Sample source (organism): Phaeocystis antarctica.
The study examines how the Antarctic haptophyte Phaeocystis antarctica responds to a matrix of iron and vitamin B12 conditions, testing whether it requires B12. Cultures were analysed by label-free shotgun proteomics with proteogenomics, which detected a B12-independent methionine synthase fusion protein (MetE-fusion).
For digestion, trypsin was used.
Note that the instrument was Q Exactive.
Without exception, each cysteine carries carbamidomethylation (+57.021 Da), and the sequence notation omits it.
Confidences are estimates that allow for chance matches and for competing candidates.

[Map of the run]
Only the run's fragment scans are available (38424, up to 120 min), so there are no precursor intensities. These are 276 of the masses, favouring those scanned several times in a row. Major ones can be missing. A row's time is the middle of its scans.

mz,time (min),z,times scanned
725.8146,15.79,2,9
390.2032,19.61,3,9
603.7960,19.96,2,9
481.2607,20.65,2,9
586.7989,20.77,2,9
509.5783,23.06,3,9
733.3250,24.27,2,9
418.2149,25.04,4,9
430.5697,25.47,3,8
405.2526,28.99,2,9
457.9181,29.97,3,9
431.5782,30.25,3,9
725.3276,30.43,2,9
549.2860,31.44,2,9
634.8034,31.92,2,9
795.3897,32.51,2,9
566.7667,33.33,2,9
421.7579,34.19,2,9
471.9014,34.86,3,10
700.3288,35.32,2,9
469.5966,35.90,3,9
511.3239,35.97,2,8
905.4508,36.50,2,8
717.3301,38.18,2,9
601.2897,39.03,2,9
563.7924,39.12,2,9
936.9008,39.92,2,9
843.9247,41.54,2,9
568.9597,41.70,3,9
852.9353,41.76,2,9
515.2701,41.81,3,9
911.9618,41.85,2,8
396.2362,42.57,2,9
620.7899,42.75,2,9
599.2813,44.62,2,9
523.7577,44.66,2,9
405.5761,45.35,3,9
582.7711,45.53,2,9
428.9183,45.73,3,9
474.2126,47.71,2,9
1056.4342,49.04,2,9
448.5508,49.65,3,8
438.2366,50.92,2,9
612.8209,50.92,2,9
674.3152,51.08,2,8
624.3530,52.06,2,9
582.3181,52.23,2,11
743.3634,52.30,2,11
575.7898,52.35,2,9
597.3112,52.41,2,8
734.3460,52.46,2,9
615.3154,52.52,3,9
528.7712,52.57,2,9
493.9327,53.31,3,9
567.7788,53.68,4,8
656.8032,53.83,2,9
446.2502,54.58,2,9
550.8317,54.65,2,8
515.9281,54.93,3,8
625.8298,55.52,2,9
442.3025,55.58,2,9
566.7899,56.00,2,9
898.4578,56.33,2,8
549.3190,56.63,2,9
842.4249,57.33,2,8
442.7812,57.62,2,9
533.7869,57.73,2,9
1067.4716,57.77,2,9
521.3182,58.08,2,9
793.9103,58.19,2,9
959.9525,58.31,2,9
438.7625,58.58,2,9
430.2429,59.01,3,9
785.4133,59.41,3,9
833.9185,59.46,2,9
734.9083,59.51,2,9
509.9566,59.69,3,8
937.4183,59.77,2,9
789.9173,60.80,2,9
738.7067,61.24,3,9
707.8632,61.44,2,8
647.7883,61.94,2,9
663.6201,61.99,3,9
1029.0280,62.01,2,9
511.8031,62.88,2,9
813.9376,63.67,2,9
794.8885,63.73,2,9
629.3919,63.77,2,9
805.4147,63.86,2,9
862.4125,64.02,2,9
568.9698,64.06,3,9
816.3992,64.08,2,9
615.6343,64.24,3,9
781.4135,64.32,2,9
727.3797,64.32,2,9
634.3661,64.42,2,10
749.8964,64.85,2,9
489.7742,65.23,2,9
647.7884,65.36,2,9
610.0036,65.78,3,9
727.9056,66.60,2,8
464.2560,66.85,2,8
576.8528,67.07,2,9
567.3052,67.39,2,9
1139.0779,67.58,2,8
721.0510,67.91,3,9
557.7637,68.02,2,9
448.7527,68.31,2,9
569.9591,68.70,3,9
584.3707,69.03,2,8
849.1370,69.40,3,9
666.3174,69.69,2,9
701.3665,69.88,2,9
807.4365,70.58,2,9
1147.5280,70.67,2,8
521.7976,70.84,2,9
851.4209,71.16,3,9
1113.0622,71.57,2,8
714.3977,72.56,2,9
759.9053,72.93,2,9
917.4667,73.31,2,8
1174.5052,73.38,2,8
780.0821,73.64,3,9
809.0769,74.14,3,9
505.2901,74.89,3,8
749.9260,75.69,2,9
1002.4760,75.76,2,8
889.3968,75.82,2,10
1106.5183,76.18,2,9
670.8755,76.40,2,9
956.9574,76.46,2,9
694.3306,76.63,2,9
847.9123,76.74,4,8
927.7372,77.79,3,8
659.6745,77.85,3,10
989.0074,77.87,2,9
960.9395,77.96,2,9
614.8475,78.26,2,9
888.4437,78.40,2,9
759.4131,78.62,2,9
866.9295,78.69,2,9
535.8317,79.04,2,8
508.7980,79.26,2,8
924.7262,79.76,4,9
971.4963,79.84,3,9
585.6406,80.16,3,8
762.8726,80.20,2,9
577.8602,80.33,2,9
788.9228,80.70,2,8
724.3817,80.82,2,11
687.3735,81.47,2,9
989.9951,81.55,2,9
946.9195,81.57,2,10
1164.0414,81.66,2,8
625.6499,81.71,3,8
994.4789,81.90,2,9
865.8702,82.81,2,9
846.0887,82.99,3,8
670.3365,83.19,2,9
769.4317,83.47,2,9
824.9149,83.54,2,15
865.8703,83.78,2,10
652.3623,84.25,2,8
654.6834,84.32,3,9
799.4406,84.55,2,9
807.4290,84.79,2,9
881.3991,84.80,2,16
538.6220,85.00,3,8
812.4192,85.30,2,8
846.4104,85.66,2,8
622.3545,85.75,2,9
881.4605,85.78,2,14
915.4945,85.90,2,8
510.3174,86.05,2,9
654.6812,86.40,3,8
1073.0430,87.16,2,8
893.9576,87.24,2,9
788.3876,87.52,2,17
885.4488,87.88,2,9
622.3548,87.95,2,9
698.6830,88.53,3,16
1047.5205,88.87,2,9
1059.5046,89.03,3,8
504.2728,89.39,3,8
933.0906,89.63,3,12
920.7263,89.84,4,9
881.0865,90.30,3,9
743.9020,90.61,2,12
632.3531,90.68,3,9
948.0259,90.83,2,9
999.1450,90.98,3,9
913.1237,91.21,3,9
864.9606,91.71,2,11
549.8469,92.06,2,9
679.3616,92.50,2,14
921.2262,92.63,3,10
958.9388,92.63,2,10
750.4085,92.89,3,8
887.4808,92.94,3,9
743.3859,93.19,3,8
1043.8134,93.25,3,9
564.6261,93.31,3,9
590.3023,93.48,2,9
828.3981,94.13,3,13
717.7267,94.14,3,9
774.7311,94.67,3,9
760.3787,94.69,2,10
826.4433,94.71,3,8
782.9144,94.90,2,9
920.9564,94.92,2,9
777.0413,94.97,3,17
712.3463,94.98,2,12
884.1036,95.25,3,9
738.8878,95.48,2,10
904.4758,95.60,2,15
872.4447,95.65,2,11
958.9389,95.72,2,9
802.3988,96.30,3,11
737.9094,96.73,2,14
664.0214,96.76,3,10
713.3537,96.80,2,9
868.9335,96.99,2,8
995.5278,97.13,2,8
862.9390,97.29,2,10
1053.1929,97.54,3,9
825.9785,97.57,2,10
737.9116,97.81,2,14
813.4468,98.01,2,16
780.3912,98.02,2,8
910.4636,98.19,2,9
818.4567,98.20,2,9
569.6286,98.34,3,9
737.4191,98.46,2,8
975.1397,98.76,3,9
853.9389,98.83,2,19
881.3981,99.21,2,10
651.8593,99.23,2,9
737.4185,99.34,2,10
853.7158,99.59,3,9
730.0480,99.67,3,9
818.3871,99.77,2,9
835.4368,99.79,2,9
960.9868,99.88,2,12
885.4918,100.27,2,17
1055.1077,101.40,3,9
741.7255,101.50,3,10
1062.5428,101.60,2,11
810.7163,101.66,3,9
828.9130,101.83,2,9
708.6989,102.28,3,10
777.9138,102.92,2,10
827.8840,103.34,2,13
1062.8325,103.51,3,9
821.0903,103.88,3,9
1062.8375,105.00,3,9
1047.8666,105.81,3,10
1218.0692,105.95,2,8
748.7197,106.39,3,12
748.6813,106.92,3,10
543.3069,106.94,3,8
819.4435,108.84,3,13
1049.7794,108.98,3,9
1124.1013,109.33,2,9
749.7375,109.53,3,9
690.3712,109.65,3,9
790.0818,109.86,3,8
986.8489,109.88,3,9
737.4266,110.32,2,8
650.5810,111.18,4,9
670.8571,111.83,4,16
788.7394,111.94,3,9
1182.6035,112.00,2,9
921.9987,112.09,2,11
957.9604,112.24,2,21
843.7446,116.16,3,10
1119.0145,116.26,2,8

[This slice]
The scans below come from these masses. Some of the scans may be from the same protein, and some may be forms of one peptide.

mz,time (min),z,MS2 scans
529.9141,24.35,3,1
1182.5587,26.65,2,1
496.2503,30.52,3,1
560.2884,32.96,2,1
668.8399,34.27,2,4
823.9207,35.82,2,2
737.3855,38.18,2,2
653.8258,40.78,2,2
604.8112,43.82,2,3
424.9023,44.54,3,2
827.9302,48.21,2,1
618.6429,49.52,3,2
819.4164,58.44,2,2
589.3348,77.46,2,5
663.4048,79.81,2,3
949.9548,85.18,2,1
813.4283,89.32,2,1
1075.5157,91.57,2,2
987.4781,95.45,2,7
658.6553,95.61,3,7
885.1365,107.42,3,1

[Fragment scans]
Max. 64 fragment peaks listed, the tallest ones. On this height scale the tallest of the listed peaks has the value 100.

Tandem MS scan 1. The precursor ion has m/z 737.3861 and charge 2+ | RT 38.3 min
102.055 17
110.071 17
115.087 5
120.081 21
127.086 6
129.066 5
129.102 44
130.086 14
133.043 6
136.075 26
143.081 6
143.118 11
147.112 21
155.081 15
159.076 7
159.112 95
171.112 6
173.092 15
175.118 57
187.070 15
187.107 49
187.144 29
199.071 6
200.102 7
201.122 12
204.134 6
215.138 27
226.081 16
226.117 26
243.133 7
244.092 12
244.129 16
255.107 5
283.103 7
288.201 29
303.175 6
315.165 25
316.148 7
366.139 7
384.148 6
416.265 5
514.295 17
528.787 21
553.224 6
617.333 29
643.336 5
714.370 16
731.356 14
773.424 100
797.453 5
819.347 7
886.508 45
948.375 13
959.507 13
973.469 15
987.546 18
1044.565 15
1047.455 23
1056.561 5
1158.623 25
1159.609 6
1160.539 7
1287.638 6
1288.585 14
Matched peaks: y1 +R 175.118, y2 +Q 303.175, y3 +I 416.265, y5 +NS 617.333, y7 +GV 773.424, y8 +I 886.508, y9 +T 987.546, y10 +G 1044.565, y11 +N 1158.623, b2 +SV 187.107, b3 +E 316.148, a2 159.112, internal NSI 315.165, Imm-E 102.055
Best match: SVENGTIGVNSIQR, 99%

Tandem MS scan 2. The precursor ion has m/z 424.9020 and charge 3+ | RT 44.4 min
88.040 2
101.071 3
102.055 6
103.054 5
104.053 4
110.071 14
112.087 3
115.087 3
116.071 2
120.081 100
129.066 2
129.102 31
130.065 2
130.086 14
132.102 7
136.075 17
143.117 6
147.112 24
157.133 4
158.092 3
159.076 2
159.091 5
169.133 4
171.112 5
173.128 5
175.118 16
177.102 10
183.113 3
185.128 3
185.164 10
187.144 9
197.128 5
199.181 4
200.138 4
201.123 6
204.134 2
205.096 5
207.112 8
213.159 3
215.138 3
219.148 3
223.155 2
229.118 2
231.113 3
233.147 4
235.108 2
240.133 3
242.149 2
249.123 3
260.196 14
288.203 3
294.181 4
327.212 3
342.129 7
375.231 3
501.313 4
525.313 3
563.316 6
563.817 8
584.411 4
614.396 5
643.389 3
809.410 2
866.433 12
Matched peaks: y1 +K 147.112, y2 +L 260.196, y10^2 563.316, b2 +FG 205.096, y1-H2O 129.102, y1-NH3 130.086, a2 177.102, internal GLR 327.212, internal PED 342.129, Imm-D 88.040, Imm-E 102.055, Imm-R-NH3 112.087, Imm-F 120.081
Best match: FGLRPTPEDLK, 99%

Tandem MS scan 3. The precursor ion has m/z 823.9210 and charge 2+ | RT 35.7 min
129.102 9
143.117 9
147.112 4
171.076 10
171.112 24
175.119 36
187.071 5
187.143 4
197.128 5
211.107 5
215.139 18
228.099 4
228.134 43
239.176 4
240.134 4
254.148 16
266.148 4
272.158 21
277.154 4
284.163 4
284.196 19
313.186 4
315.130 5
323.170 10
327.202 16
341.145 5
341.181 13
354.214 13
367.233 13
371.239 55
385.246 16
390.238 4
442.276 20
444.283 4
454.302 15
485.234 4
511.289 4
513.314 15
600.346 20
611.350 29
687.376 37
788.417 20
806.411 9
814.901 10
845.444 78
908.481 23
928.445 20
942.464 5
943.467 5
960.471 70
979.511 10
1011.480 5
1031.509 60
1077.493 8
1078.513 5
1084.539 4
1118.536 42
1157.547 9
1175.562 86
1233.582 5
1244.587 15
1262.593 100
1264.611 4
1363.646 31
Matched peaks: y1 +R 175.119, y3 +PV 371.239, y4 +A 442.276, y5 +A 513.314, y6 +S 600.346, y8 +TS 788.417, y9 +G 845.444, y11 +AD 1031.509, y12 +S 1118.536, y13 +G 1175.562, y14 +S 1262.593, y15 +T 1363.646, b2 +LG 171.112, b3 +L 284.196, b4 +T 385.246, y3-NH3 354.214, y13-H2O 1157.547, y14-H2O 1244.587, b4-H2O 367.233, b6-H2O 511.289, a2 143.117, internal AD 187.071, internal LT-CO 187.143, internal PV 197.128, internal LT 215.139, internal AAP 240.134, internal GLT-H2O 254.148, internal GLT 272.158
Best match: LGLTSGSADGTSSAAPVR, 99%

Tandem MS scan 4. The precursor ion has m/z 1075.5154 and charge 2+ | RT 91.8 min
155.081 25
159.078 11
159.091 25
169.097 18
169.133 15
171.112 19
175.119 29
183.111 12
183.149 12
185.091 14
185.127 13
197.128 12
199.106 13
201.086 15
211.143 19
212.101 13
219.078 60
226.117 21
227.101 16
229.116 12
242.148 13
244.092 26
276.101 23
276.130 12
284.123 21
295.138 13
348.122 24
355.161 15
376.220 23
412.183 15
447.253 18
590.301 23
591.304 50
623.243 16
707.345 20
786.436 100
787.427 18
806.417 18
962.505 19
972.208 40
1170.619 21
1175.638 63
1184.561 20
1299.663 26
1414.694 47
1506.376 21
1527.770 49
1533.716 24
Matched peaks: y4 376.220, y5 +A 447.253, y8 +PEL 786.436, y12 1170.619, y13 +E 1299.663, y14 +D 1414.694, y15 +L 1527.770, b2 +M(+15.99)A 219.078, b3 +E 348.122, b6 +AGF 623.243, b2-CH4SO 155.081, b3-CH4SO 284.123, b4-CH4SO 355.161, b5-CH4SO 412.183, internal AGF 276.130
Best match: M(+15.99)AEAGFLDEGVDLPELAAGTK, 90%

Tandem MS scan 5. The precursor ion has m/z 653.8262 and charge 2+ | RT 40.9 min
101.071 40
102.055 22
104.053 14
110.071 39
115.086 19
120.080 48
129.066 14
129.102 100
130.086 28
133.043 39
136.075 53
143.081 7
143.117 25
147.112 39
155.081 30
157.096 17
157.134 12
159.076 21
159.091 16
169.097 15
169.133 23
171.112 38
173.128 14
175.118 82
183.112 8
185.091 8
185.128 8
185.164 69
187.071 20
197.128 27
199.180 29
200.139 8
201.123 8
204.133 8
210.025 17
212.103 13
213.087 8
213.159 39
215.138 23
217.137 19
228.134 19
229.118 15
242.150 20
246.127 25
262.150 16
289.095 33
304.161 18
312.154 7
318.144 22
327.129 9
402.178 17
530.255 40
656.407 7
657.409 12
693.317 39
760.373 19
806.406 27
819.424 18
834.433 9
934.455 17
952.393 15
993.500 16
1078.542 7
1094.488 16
Matched peaks: y1 +R 175.118, y2 +E 304.161, y4 +PE 530.255, y5 +Y 693.317, y6 +I 806.406, y7 +Q 934.455, y8 +C 1094.488, b2 +VL 213.159, b6-NH3 760.373, a2 185.164, internal LCQ 402.178, Imm-Q 101.071, Imm-E 102.055, Imm-C(cam) 133.043, Imm-Y 136.075
Best match: VLCQIYPEER, 99%

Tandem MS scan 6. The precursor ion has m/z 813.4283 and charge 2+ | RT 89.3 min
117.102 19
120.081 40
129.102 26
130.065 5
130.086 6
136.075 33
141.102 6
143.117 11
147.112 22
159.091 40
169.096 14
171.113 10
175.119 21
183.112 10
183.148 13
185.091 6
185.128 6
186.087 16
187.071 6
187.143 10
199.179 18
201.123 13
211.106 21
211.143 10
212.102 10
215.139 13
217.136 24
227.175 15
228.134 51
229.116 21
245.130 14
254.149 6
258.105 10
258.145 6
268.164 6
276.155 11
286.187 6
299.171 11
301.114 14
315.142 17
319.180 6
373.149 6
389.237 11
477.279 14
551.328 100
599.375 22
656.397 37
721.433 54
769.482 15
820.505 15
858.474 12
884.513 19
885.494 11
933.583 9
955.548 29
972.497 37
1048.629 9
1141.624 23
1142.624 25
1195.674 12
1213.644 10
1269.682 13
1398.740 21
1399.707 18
Matched peaks: y1 +K 147.112, y2 +E 276.155, y3 +L 389.237, y5 +PL 599.375, y6 +G 656.397, y7 +I 769.482, y8 +D 884.513, y9 +A 955.548, y10 +W 1141.624, y12 +GA 1269.682, b2 +VQ 228.134, y1-H2O 129.102, y1-NH3 130.086, y2-H2O 258.145, b2-NH3 211.106, internal IGP 268.164, internal GAW 315.142, internal WAD 373.149, Imm-W 159.091, y10 iso1 1142.624
Best match: VQEGAWADIGPLLEK, 99%

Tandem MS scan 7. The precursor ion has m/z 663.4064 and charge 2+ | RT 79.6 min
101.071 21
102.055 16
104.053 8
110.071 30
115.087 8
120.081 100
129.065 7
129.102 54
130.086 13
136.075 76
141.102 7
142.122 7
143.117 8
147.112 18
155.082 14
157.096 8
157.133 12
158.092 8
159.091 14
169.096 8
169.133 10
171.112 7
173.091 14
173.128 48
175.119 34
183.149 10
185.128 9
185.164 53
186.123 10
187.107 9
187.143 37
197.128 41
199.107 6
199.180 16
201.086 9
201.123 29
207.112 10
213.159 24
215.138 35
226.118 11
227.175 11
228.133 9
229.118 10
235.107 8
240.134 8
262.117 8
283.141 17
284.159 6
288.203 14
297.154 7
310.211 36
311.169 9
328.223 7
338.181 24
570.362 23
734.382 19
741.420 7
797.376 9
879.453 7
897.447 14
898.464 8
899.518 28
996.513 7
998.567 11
Matched peaks: y1 +K 147.112, y6 570.362, y9 +SLE 899.518, b2 +IT 215.138, b3 +L 328.223, y1-H2O 129.102, y1-NH3 130.086, b2-H2O 197.128, b3-H2O 310.211, a2 187.143, internal PAA 240.134, internal PAAA 311.169, Imm-E 102.055
Best match: ITLVSLEPAAALK, 90%

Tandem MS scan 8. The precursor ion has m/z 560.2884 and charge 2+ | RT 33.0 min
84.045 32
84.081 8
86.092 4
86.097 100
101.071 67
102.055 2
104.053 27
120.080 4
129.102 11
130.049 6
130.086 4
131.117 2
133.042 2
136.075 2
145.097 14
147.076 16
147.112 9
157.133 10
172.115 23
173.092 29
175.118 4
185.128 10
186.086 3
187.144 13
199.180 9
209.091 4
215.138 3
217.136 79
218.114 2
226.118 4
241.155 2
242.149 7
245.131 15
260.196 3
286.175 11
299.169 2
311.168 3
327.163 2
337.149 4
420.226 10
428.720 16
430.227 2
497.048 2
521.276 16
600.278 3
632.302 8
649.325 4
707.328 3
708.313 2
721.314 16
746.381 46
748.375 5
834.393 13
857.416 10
Matched peaks: y1 +K 147.112, y2 +L 260.196, y3 +C 420.226, y4 +T 521.276, y5 +Q 649.325, y6 +P 746.381, b2 +MI 245.131, y1-H2O 129.102, y1-NH3 130.086, y5-NH3 632.302, y7-NH3 857.416, y7-H2O^2 428.720, a2 217.136, internal QP 226.118, internal IQ 242.149, internal PQT 327.163, internal PQTCL 600.278, Imm-Q-NH3 84.045, Imm-K-NH3 84.081, Imm-L/I 86.097, Imm-Q 101.071, Imm-M 104.053, Imm-C(cam) 133.042
Best match: MIQPQTCLK as its M+1 isotope, 99%

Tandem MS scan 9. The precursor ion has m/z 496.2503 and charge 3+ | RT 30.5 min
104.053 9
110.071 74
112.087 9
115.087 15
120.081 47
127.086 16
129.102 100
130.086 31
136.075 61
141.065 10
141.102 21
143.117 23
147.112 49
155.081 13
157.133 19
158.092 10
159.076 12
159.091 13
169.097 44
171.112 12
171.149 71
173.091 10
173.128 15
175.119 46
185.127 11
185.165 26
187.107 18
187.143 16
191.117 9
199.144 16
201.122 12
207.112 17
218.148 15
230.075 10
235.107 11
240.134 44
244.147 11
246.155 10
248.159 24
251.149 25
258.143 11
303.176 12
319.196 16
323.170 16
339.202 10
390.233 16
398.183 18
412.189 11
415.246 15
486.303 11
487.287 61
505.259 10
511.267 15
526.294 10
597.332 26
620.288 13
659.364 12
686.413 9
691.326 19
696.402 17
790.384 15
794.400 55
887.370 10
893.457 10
Matched peaks: y1 +K 147.112, y2 +T 248.159, y3 +A 319.196, y4 +A 390.233, y5 +P 487.287, y5^2 244.147, b2 +IH 251.149, b3 +M(+15.99) 398.183, b4 +I 511.267, b7 +M(+15.99)DN 887.370, b11^2 620.288, y1-H2O 129.102, y1-NH3 130.086, y4-NH3^2 187.107, y7-H2O 696.402, internal PAA 240.134, Imm-M 104.053, Imm-H 110.071
Best match: IHM(+15.99)IM(+15.99)DNLPAATK, 99%

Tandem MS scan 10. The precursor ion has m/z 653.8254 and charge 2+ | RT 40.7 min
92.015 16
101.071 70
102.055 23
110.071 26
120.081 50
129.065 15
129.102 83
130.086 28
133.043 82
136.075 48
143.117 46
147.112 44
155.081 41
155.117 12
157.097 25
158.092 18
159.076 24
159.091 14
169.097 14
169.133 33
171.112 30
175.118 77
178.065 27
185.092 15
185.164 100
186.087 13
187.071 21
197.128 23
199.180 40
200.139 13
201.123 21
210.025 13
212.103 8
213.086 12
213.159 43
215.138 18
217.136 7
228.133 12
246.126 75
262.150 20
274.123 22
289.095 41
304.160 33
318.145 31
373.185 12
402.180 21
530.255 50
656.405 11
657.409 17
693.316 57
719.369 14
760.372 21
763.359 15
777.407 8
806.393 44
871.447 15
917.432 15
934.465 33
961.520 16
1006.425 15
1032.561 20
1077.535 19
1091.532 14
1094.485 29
The same precursor as scan 5 and at about the same time. Recurring here: that scan's b2, y1, y2, y4, y5, y6, y7 and y8.
Matched peaks: y1 +R 175.118, y2 +E 304.160, y4 +PE 530.255, y5 +Y 693.316, y6 +I 806.393, y7 +Q 934.465, y8 +C 1094.485, b2 +VL 213.159, b3 +C 373.185, y1-NH3 158.092, y7-NH3 917.432, b6-NH3 760.372, a2 185.164, internal LCQ 402.180, Imm-Q 101.071, Imm-E 102.055, Imm-C(cam) 133.043, Imm-Y 136.075
Best match: VLCQIYPEER, 99%

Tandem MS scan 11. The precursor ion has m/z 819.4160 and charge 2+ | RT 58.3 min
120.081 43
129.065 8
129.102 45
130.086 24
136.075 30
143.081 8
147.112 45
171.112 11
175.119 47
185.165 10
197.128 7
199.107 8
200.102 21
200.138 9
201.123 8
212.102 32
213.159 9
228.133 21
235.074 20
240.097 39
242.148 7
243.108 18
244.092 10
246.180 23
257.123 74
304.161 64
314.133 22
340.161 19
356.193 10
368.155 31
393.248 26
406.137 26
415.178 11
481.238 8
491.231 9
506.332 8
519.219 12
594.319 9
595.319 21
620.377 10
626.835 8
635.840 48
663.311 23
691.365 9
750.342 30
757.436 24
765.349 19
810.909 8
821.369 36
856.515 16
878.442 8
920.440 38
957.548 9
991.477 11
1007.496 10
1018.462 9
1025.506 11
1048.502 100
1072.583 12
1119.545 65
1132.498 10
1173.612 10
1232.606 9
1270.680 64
Matched peaks: y1 +K 147.112, y2 +V 246.180, y3 +F 393.248, y4 +I 506.332, y5 +N 620.377, y6 +H 757.436, y8 +TV 957.548, y9 +D 1072.583, y10 +T 1173.612, y11 +P 1270.680, y11^2 635.840, b3 +(-17.03)-QGA 240.097, b4 +Q 368.155, b10 1018.462, b11 +N 1132.498, y1-H2O 129.102, y1-NH3 130.086, y11-H2O^2 626.835, a3 212.102, a4 340.161, parent-NH3^2 810.909, internal GAQ 257.123, internal PTD 314.133, internal PTDT 415.178, Imm-F 120.081
Best match: (-17.03)-QGAQPTDTVHNIFVK, 99%

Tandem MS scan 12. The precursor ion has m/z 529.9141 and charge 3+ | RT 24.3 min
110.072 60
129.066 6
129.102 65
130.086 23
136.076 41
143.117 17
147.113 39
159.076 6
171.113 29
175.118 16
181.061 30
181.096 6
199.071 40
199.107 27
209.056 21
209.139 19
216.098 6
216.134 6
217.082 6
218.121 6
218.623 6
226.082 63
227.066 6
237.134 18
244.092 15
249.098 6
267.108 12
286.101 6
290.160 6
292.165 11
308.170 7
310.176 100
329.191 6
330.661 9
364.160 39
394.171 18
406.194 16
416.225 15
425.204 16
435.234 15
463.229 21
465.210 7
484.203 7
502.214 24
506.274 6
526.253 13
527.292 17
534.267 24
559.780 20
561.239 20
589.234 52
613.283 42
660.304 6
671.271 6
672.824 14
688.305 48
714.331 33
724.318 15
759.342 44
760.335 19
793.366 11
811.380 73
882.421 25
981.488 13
Matched peaks: y1 +K 147.113, y2 +Y 310.176, y3 +D 425.204, y4 +T 526.253, y5 +S 613.283, y6 +T 714.331, y7 +P 811.380, y7^2 406.194, y8 +A 882.421, y9 +V 981.488, y10^2 +H 559.780, y12^2 +PE 672.824, b2 +EN 244.092, y1-H2O 129.102, y1-NH3 130.086, y2-H2O 292.165, y7-H2O 793.366, b2-H2O 226.082, b2-NH3 227.066, b5-H2O 589.234, b6-H2O 688.305, b7-H2O 759.342, a2 216.098, internal VA-CO 143.117, internal VA 171.113, internal PT-H2O 181.096, internal TD-H2O 199.071, internal PT 199.107, internal HV-CO 209.139, internal TD 217.082, internal HV 237.134, internal EH-H2O 249.098, internal EH 267.108, internal HVA 308.170, internal PEH 364.160, internal PEHV 463.229, internal PTSTD 502.214, internal PEHVA 534.267, Imm-H 110.072, Imm-Y 136.076
Best match: ENPEHVAPTSTDYK, 99%

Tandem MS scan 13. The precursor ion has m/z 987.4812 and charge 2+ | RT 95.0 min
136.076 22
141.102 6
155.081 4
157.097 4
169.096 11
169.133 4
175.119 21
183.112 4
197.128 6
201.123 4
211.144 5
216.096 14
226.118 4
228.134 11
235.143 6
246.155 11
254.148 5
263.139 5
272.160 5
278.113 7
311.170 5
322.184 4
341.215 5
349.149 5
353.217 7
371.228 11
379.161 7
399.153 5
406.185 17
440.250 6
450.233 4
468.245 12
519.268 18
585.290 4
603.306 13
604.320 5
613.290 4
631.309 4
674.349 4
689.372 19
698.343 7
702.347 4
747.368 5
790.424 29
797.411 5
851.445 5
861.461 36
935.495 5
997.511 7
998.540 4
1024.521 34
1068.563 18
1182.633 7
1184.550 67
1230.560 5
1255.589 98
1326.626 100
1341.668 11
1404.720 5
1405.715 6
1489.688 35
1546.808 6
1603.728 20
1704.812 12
Matched peaks: y1 +R 175.119, y2 +A 246.155, y3 +C 406.185, y4 +L 519.268, y6 +GL 689.372, y8 +AT 861.461, y9 +Y 1024.521, y11 +AC 1255.589, y12 +A 1326.626, y13 +Y 1489.688, y14 +N 1603.728, b2 +VG 157.097, b4 +LT 371.228, b4-H2O 353.217, b5-NH3 468.245, b6-NH3 631.309, b7-NH3 702.347, internal TN 216.096, internal GLT-H2O 254.148, internal GLT 272.160, internal NY 278.113, internal NYA 349.149, internal TNY 379.161, Imm-Y 136.076
Best match: VGLTNYAACYATGLLCAR, 99%

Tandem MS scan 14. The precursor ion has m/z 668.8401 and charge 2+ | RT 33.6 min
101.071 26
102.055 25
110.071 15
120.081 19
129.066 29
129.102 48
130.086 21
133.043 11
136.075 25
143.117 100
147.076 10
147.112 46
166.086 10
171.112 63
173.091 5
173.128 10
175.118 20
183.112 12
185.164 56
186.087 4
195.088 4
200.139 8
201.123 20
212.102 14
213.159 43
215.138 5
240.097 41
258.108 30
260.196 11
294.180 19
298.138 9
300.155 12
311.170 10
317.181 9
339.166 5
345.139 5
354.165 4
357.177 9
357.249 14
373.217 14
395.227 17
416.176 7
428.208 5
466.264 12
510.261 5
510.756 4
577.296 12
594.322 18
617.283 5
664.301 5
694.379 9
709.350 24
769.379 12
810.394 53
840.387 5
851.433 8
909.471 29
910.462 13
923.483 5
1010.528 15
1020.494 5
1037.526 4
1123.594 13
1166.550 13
Matched peaks: y1 +K 147.112, y2 +F 294.180, y3 +T 395.227, y4 +A 466.264, y5 +Q 594.322, y6 +D 709.350, y7 +T 810.394, y8 +V 909.471, y9 +Q 1037.526, b2 +AV 171.112, b3 +E 300.155, b4 +Q 428.208, y1-H2O 129.102, y1-NH3 130.086, y5-NH3 577.296, y9-NH3 1020.494, y9-NH3^2 510.756, a2 143.117, internal AT 173.091, internal VT-CO 173.128, internal VT-H2O 183.112, internal VT 201.123, internal EQ-H2O 240.097, internal EQ 258.108, internal VEQ-H2O 339.166, internal TDQ 345.139, internal VEQ 357.177, internal TDQA 416.176, Imm-Q 101.071, Imm-E 102.055, Imm-F 120.081
Best match: AVEQVTDQATFK, 99%

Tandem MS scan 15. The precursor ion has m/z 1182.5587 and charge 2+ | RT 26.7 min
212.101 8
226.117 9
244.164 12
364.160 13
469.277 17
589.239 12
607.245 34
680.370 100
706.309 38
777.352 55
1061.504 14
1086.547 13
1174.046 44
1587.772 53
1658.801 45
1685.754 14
Compared with scan 12, the neutral mass is about 776.38 Da heavier. Shifted by that mass: that scan's y2 to 1086.547 (y9 here), y7 to 1587.772 (y14 here), y8 to 1658.801 (y15 here).
Matched peaks: y2 +PK 244.164, y4 +PQ 469.277, y6 +PN 680.370, y9 +YKD 1086.547, y14 1587.772, y15 +A 1658.801, b5 607.245, b6 +V 706.309, b7 +A 777.352, b5-H2O 589.239, parent-NH3^2 1174.046, internal NP 212.101, internal PQ 226.117, internal PEH 364.160
Best match: ENPEHVAPTSTDYKDPNPQPK, 90%

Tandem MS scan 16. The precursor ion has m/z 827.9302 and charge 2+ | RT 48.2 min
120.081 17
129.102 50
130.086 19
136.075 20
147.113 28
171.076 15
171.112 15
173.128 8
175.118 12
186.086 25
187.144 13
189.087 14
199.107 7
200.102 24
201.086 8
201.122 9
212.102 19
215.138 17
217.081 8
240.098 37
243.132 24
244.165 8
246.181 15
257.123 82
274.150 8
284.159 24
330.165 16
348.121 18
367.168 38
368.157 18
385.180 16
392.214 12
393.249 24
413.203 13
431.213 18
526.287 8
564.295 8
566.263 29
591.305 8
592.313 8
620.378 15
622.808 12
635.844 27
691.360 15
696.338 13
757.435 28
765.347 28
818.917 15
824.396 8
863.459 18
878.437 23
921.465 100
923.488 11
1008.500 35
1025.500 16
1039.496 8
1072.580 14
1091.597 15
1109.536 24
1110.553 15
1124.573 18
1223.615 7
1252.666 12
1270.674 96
Against scan 11, this peptide measures about 17.03 Da heavier. The peaks in common include that scan's y1, y2, y3, y5, y6, y9, y11 and y11^2. Moved by the same mass: that scan's b3 to 257.123, b4 to 385.180.
Matched peaks: y1 +K 147.113, y2 +V 246.181, y3 +F 393.249, y5 +NI 620.378, y6 +H 757.435, y9 +DTV 1072.580, y11 +PT 1270.674, y11^2 635.844, b2 +QG 186.086, b3 +A 257.123, b4 +Q 385.180, y1-H2O 129.102, y1-NH3 130.086, y11-H2O 1252.666, y12-NH3^2 691.360, b3-NH3 240.098, b4-H2O 367.168, b4-NH3 368.157, b6-NH3 566.263, b12-H2O^2 622.808, b13-H2O^2 696.338, parent-H2O^2 818.917, internal PT-CO 171.112, internal TV-CO 173.128, internal TD-CO 189.087, internal PT 199.107, internal AQ 200.102, internal TV 201.122, internal TD 217.081, Imm-F 120.081
Best match: QGAQPTDTVHNIFVK, 99%

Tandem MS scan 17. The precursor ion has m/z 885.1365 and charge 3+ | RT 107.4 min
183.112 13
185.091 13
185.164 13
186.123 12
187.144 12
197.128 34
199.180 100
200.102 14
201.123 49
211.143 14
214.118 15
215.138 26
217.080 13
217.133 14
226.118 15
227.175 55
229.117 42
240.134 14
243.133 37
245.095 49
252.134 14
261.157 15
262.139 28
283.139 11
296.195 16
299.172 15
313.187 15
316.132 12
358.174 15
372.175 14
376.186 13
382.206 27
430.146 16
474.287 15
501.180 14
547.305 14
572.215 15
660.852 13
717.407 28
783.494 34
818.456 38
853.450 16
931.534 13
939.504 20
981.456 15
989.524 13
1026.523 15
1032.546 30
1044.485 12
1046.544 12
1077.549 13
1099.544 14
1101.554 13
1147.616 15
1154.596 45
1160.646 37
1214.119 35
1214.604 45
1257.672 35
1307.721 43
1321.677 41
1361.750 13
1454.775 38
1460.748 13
Matched peaks: none
Best match: no reliable match

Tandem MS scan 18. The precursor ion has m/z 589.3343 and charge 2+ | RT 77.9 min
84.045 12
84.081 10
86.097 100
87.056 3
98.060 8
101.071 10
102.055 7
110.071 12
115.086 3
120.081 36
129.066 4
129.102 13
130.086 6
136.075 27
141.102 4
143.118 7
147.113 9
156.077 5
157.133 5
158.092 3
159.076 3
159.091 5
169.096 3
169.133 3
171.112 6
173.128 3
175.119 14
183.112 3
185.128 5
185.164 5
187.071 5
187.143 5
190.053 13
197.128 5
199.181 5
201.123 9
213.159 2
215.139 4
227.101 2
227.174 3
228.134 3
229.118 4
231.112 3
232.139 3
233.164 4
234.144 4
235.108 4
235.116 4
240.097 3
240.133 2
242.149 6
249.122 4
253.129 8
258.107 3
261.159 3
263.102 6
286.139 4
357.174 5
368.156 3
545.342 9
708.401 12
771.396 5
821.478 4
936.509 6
Matched peaks: y1 +R 175.119, y5 545.342, y6 +Y 708.401, y7 +L 821.478, y8 +D 936.509, b2 +AG 129.066, b3 +L 242.149, b4 +D 357.174, y1-NH3 158.092, b8-H2O 771.396, a2 101.071, internal GL-CO 143.118, internal GL 171.112, internal VT-CO 173.128, internal VT-H2O 183.112, internal TL-CO 187.143, internal TL-H2O 197.128, internal VT 201.123, internal TL 215.139, internal LD 229.118, internal GLD 286.139, Imm-L/I 86.097, Imm-Y 136.075
Best match: AGLDLYGVTLR, 99%

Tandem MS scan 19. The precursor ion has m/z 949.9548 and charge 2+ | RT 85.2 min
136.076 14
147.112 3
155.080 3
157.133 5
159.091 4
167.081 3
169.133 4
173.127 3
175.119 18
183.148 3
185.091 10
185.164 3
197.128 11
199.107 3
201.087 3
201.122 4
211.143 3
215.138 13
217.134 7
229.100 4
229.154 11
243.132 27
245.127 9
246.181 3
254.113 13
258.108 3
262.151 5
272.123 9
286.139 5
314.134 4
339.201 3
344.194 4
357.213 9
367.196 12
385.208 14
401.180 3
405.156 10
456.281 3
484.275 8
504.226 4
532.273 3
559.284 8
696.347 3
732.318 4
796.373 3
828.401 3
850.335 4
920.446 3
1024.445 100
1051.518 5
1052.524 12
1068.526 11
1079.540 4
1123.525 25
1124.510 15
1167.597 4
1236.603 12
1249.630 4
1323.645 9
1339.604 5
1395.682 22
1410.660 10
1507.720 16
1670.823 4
Matched peaks: y1 +K 147.112, y2 +V 246.181, y6 696.347, y10 1068.526, y11 +V 1167.597, y13 +PM 1395.682, b2 +VP 197.128, b3 +F 344.194, b4 +C 504.226, b6 +PM 732.318, y2-NH3 229.154, y3-H2O 357.213, a2 169.133
Best match: VPFCPMVGSEVFSSEVK, 99%
Probable second peptide in the scan: LEFPSSIVPMYQNTDR (2+), giving y1 175.119, b2 243.132, y8 1024.445, y10 1236.603, y12 1410.660, y13 1507.720

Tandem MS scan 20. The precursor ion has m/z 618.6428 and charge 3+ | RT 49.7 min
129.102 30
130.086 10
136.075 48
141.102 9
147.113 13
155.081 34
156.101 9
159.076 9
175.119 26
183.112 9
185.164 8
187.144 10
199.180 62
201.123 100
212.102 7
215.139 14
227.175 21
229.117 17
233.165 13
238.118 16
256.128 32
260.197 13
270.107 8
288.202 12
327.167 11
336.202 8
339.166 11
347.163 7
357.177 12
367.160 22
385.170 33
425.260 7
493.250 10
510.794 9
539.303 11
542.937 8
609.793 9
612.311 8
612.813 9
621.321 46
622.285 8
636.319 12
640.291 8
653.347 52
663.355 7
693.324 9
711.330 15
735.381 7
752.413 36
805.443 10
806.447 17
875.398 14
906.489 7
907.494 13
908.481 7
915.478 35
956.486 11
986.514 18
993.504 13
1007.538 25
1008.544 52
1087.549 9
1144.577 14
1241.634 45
Matched peaks: y1 +R 175.119, y2 +L 288.202, y3 +H 425.260, y4 +N 539.303, y5 +N 653.347, y6 +V 752.413, y7 +Y 915.478, y8 +A 986.514, y10 +GT 1144.577, y11 +P 1241.634, y11^2 621.321, b2 +DI 229.117, y5-NH3 636.319, y6-NH3 735.381, y11-H2O^2 612.311, y11-NH3^2 612.813, a2 201.123, internal PG 155.081, internal GT 159.076, internal PGT-H2O 238.118, internal PGT 256.128, internal PGTA 327.167, internal PGTE 385.170, Imm-Y 136.075
Best match: DIPGTEPGTAYVNNHLR, 99%

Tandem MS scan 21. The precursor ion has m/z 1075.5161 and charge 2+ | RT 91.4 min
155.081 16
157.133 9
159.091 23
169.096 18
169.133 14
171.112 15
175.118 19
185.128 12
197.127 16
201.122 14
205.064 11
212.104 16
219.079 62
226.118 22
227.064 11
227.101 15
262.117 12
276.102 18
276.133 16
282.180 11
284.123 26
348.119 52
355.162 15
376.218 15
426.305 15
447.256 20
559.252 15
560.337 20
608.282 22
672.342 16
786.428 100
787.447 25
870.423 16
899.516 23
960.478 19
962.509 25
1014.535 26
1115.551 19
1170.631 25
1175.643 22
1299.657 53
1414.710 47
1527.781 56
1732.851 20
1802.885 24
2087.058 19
The same precursor as scan 4 and at about the same time. The peaks in common include that scan's b3, y4, y5, y8, y12, y13, y14 and y15.
Matched peaks: y4 376.218, y5 +A 447.256, y6 +L 560.337, y8 +PE 786.428, y9 +L 899.516, y10 +D 1014.535, y12 +GV 1170.631, y13 +E 1299.657, y14 +D 1414.710, y15 +L 1527.781, y18 +AGF 1802.885, b2 +M(+15.99)A 219.079, b3 +E 348.119, y7-NH3 672.342, b2-CH4SO 155.081, b3-CH4SO 284.123, b4-CH4SO 355.162, b6-CH4SO 559.252, internal LA-CO 157.133, internal LA 185.128, internal PE 227.101, internal AGF 276.133
Best match: M(+15.99)AEAGFLDEGVDLPELAAGTK, 99%

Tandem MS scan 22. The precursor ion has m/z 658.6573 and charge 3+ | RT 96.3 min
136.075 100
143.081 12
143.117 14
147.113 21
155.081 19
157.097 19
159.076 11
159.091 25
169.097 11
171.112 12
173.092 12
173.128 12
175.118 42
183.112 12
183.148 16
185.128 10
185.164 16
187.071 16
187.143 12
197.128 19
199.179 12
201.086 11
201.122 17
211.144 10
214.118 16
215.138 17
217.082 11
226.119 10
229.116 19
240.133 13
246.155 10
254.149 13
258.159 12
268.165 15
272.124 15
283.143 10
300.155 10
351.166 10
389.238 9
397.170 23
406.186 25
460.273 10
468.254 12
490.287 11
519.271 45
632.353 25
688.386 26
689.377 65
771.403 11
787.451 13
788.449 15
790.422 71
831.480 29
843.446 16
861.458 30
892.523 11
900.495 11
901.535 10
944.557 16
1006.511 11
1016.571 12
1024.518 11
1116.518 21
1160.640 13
The same neutral mass as scan 13, at another charge. Recurring here: that scan's b2, y1, y2, y3, y4, y6, y8 and y9.
Matched peaks: y1 +R 175.118, y2 +A 246.155, y3 +C 406.186, y4 +L 519.271, y5 +L 632.353, y6 +G 689.377, y8 +AT 861.458, y9 +Y 1024.518, b2 +VG 157.097, y8-H2O 843.446, y9-H2O 1006.511, internal AA 143.081, internal GL-CO 143.117, internal AT-H2O 155.081, internal TG 159.076, internal GL 171.112, internal AT 173.092, internal LT-CO 187.143, internal LT-H2O 197.128, internal LT 215.138, Imm-Y 136.075
Best match: VGLTNYAACYATGLLCAR, 99%

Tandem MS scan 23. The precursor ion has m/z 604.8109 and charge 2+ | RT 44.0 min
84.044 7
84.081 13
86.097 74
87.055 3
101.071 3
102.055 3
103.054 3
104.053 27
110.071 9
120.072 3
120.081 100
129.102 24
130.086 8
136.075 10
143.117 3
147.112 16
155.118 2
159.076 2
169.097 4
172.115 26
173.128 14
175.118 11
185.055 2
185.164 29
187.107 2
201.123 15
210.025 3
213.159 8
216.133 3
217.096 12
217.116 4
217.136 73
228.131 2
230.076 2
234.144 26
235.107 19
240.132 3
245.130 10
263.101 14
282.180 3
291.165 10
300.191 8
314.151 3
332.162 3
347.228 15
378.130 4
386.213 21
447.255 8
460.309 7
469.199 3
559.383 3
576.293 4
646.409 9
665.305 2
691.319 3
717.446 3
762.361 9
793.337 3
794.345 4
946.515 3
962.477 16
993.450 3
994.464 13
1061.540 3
Matched peaks: y1 +K 147.112, y2 +S 234.144, y3 +I 347.228, y4 +I 460.309, y5 +V 559.383, y6 +S 646.409, y7 +A 717.446, y9 +DN 946.515, y10 +D 1061.540, b2 +FD 263.101, b3 +D 378.130, y1-H2O 129.102, y1-NH3 130.086, y2-H2O 216.133, y2-NH3 217.116, a2 235.107, internal AS 159.076, internal SV-H2O 169.097, internal IS-CO 173.128, internal VI-CO 185.164, internal SV 187.107, internal IS 201.123, internal VI 213.159, internal DN 230.076, internal SVI-H2O 282.180, internal SVI 300.191, Imm-K-NH3 84.081, Imm-L/I 86.097, Imm-N 87.055, Imm-F 120.081
Best match: FDDNASVIISK, 99%

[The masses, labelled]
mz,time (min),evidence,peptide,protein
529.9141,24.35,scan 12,ENPEHVAPTSTDYK,Large ribosomal subunit protein uL18 C-terminal eukaryotes domain-containing protein (A0A7S0EHJ8)
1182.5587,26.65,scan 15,ENPEHVAPTSTDYKDPNPQPK,Large ribosomal subunit protein uL18 C-terminal eukaryotes domain-containing protein (A0A7S0EHJ8)
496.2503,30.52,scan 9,IHM(+15.99)IM(+15.99)DNLPAATK,Transmembrane 9 superfamily member (A0A7S0HB10)
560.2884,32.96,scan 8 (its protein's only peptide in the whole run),MIQPQTCLK as its M+1 isotope,rpl14 (rests on one peptide)
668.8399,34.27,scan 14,AVEQVTDQATFK,Thioredoxin domain-containing protein (A0A7S0NBC5)
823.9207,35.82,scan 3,LGLTSGSADGTSSAAPVR,Thioredoxin domain-containing protein (A0A7S0NBC5)
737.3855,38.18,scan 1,SVENGTIGVNSIQR,Vesicle-fusing ATPase (A0A7S0EUH4)
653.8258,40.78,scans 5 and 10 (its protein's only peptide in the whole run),VLCQIYPEER,Uncharacterized protein (A0A7S0I4X0) (rests on one peptide)
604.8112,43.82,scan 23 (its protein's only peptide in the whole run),FDDNASVIISK,rpl14 (rests on one peptide)
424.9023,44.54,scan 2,FGLRPTPEDLK,Uncharacterized protein (A0A7S0I4Z8)
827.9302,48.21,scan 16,QGAQPTDTVHNIFVK,rps16
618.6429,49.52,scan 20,DIPGTEPGTAYVNNHLR,Transmembrane 9 superfamily member (A0A7S0HB10)
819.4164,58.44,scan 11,(-17.03)-QGAQPTDTVHNIFVK,rps16
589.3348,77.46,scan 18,AGLDLYGVTLR,Uncharacterized protein (A0A7S0I4Z8)
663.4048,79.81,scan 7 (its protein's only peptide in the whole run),ITLVSLEPAAALK,UDP-glucose:glycoprotein glucosyltransferase (A0A7S0NGR9) (rests on one peptide)
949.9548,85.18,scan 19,VPFCPMVGSEVFSSEVK,Vesicle-fusing ATPase (A0A7S0EUH4)
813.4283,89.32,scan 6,VQEGAWADIGPLLEK,Uncharacterized protein (A0A7S0I4Z8)
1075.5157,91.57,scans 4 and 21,M(+15.99)AEAGFLDEGVDLPELAAGTK,Vesicle-fusing ATPase (A0A7S0EUH4)
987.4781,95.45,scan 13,VGLTNYAACYATGLLCAR,Large ribosomal subunit protein uL18 C-terminal eukaryotes domain-containing protein (A0A7S0EHJ8)
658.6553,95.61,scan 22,VGLTNYAACYATGLLCAR,Large ribosomal subunit protein uL18 C-terminal eukaryotes domain-containing protein (A0A7S0EHJ8)
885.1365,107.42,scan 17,unassigned,-

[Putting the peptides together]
- Scans 1, 4, 19 and 21: 3 peptides of Vesicle-fusing ATPase (PANT1444_LOCUS12954, A0A7S0EUH4). These scans cover residues 62-75, 413-433 and 560-576 of its 772 residues.
- Scans 2, 6 and 18: 3 peptides of Uncharacterized protein (PANT1444_LOCUS20710, A0A7S0I4Z8). These scans cover residues 110-120, 148-158 and 161-175 of its 290 residues.
- Scans 3 and 14: 2 peptides of Thioredoxin domain-containing protein (PANT1444_LOCUS17356, A0A7S0NBC5). These scans cover residues 27-38 and 249-266 of its 295 residues.
- Scans 8 and 23: 2 peptides of Ribosomal protein L14 (rpl14, G9FI72). These scans cover residues 1-9 and 78-88 of its 121 residues.
- Scans 9 and 20: 2 peptides of Transmembrane 9 superfamily member (PANT1444_LOCUS2189, A0A7S0HB10). These scans cover residues 51-63 and 90-106 of its 197 residues.
- Scans 12, 13, 15 and 22: 3 peptides of Large ribosomal subunit protein uL18 C-terminal eukaryotes domain-containing protein (PANT1444_LOCUS8845, A0A7S0EHJ8). These scans cover residues 90-107 and 248-268 of its 304 residues.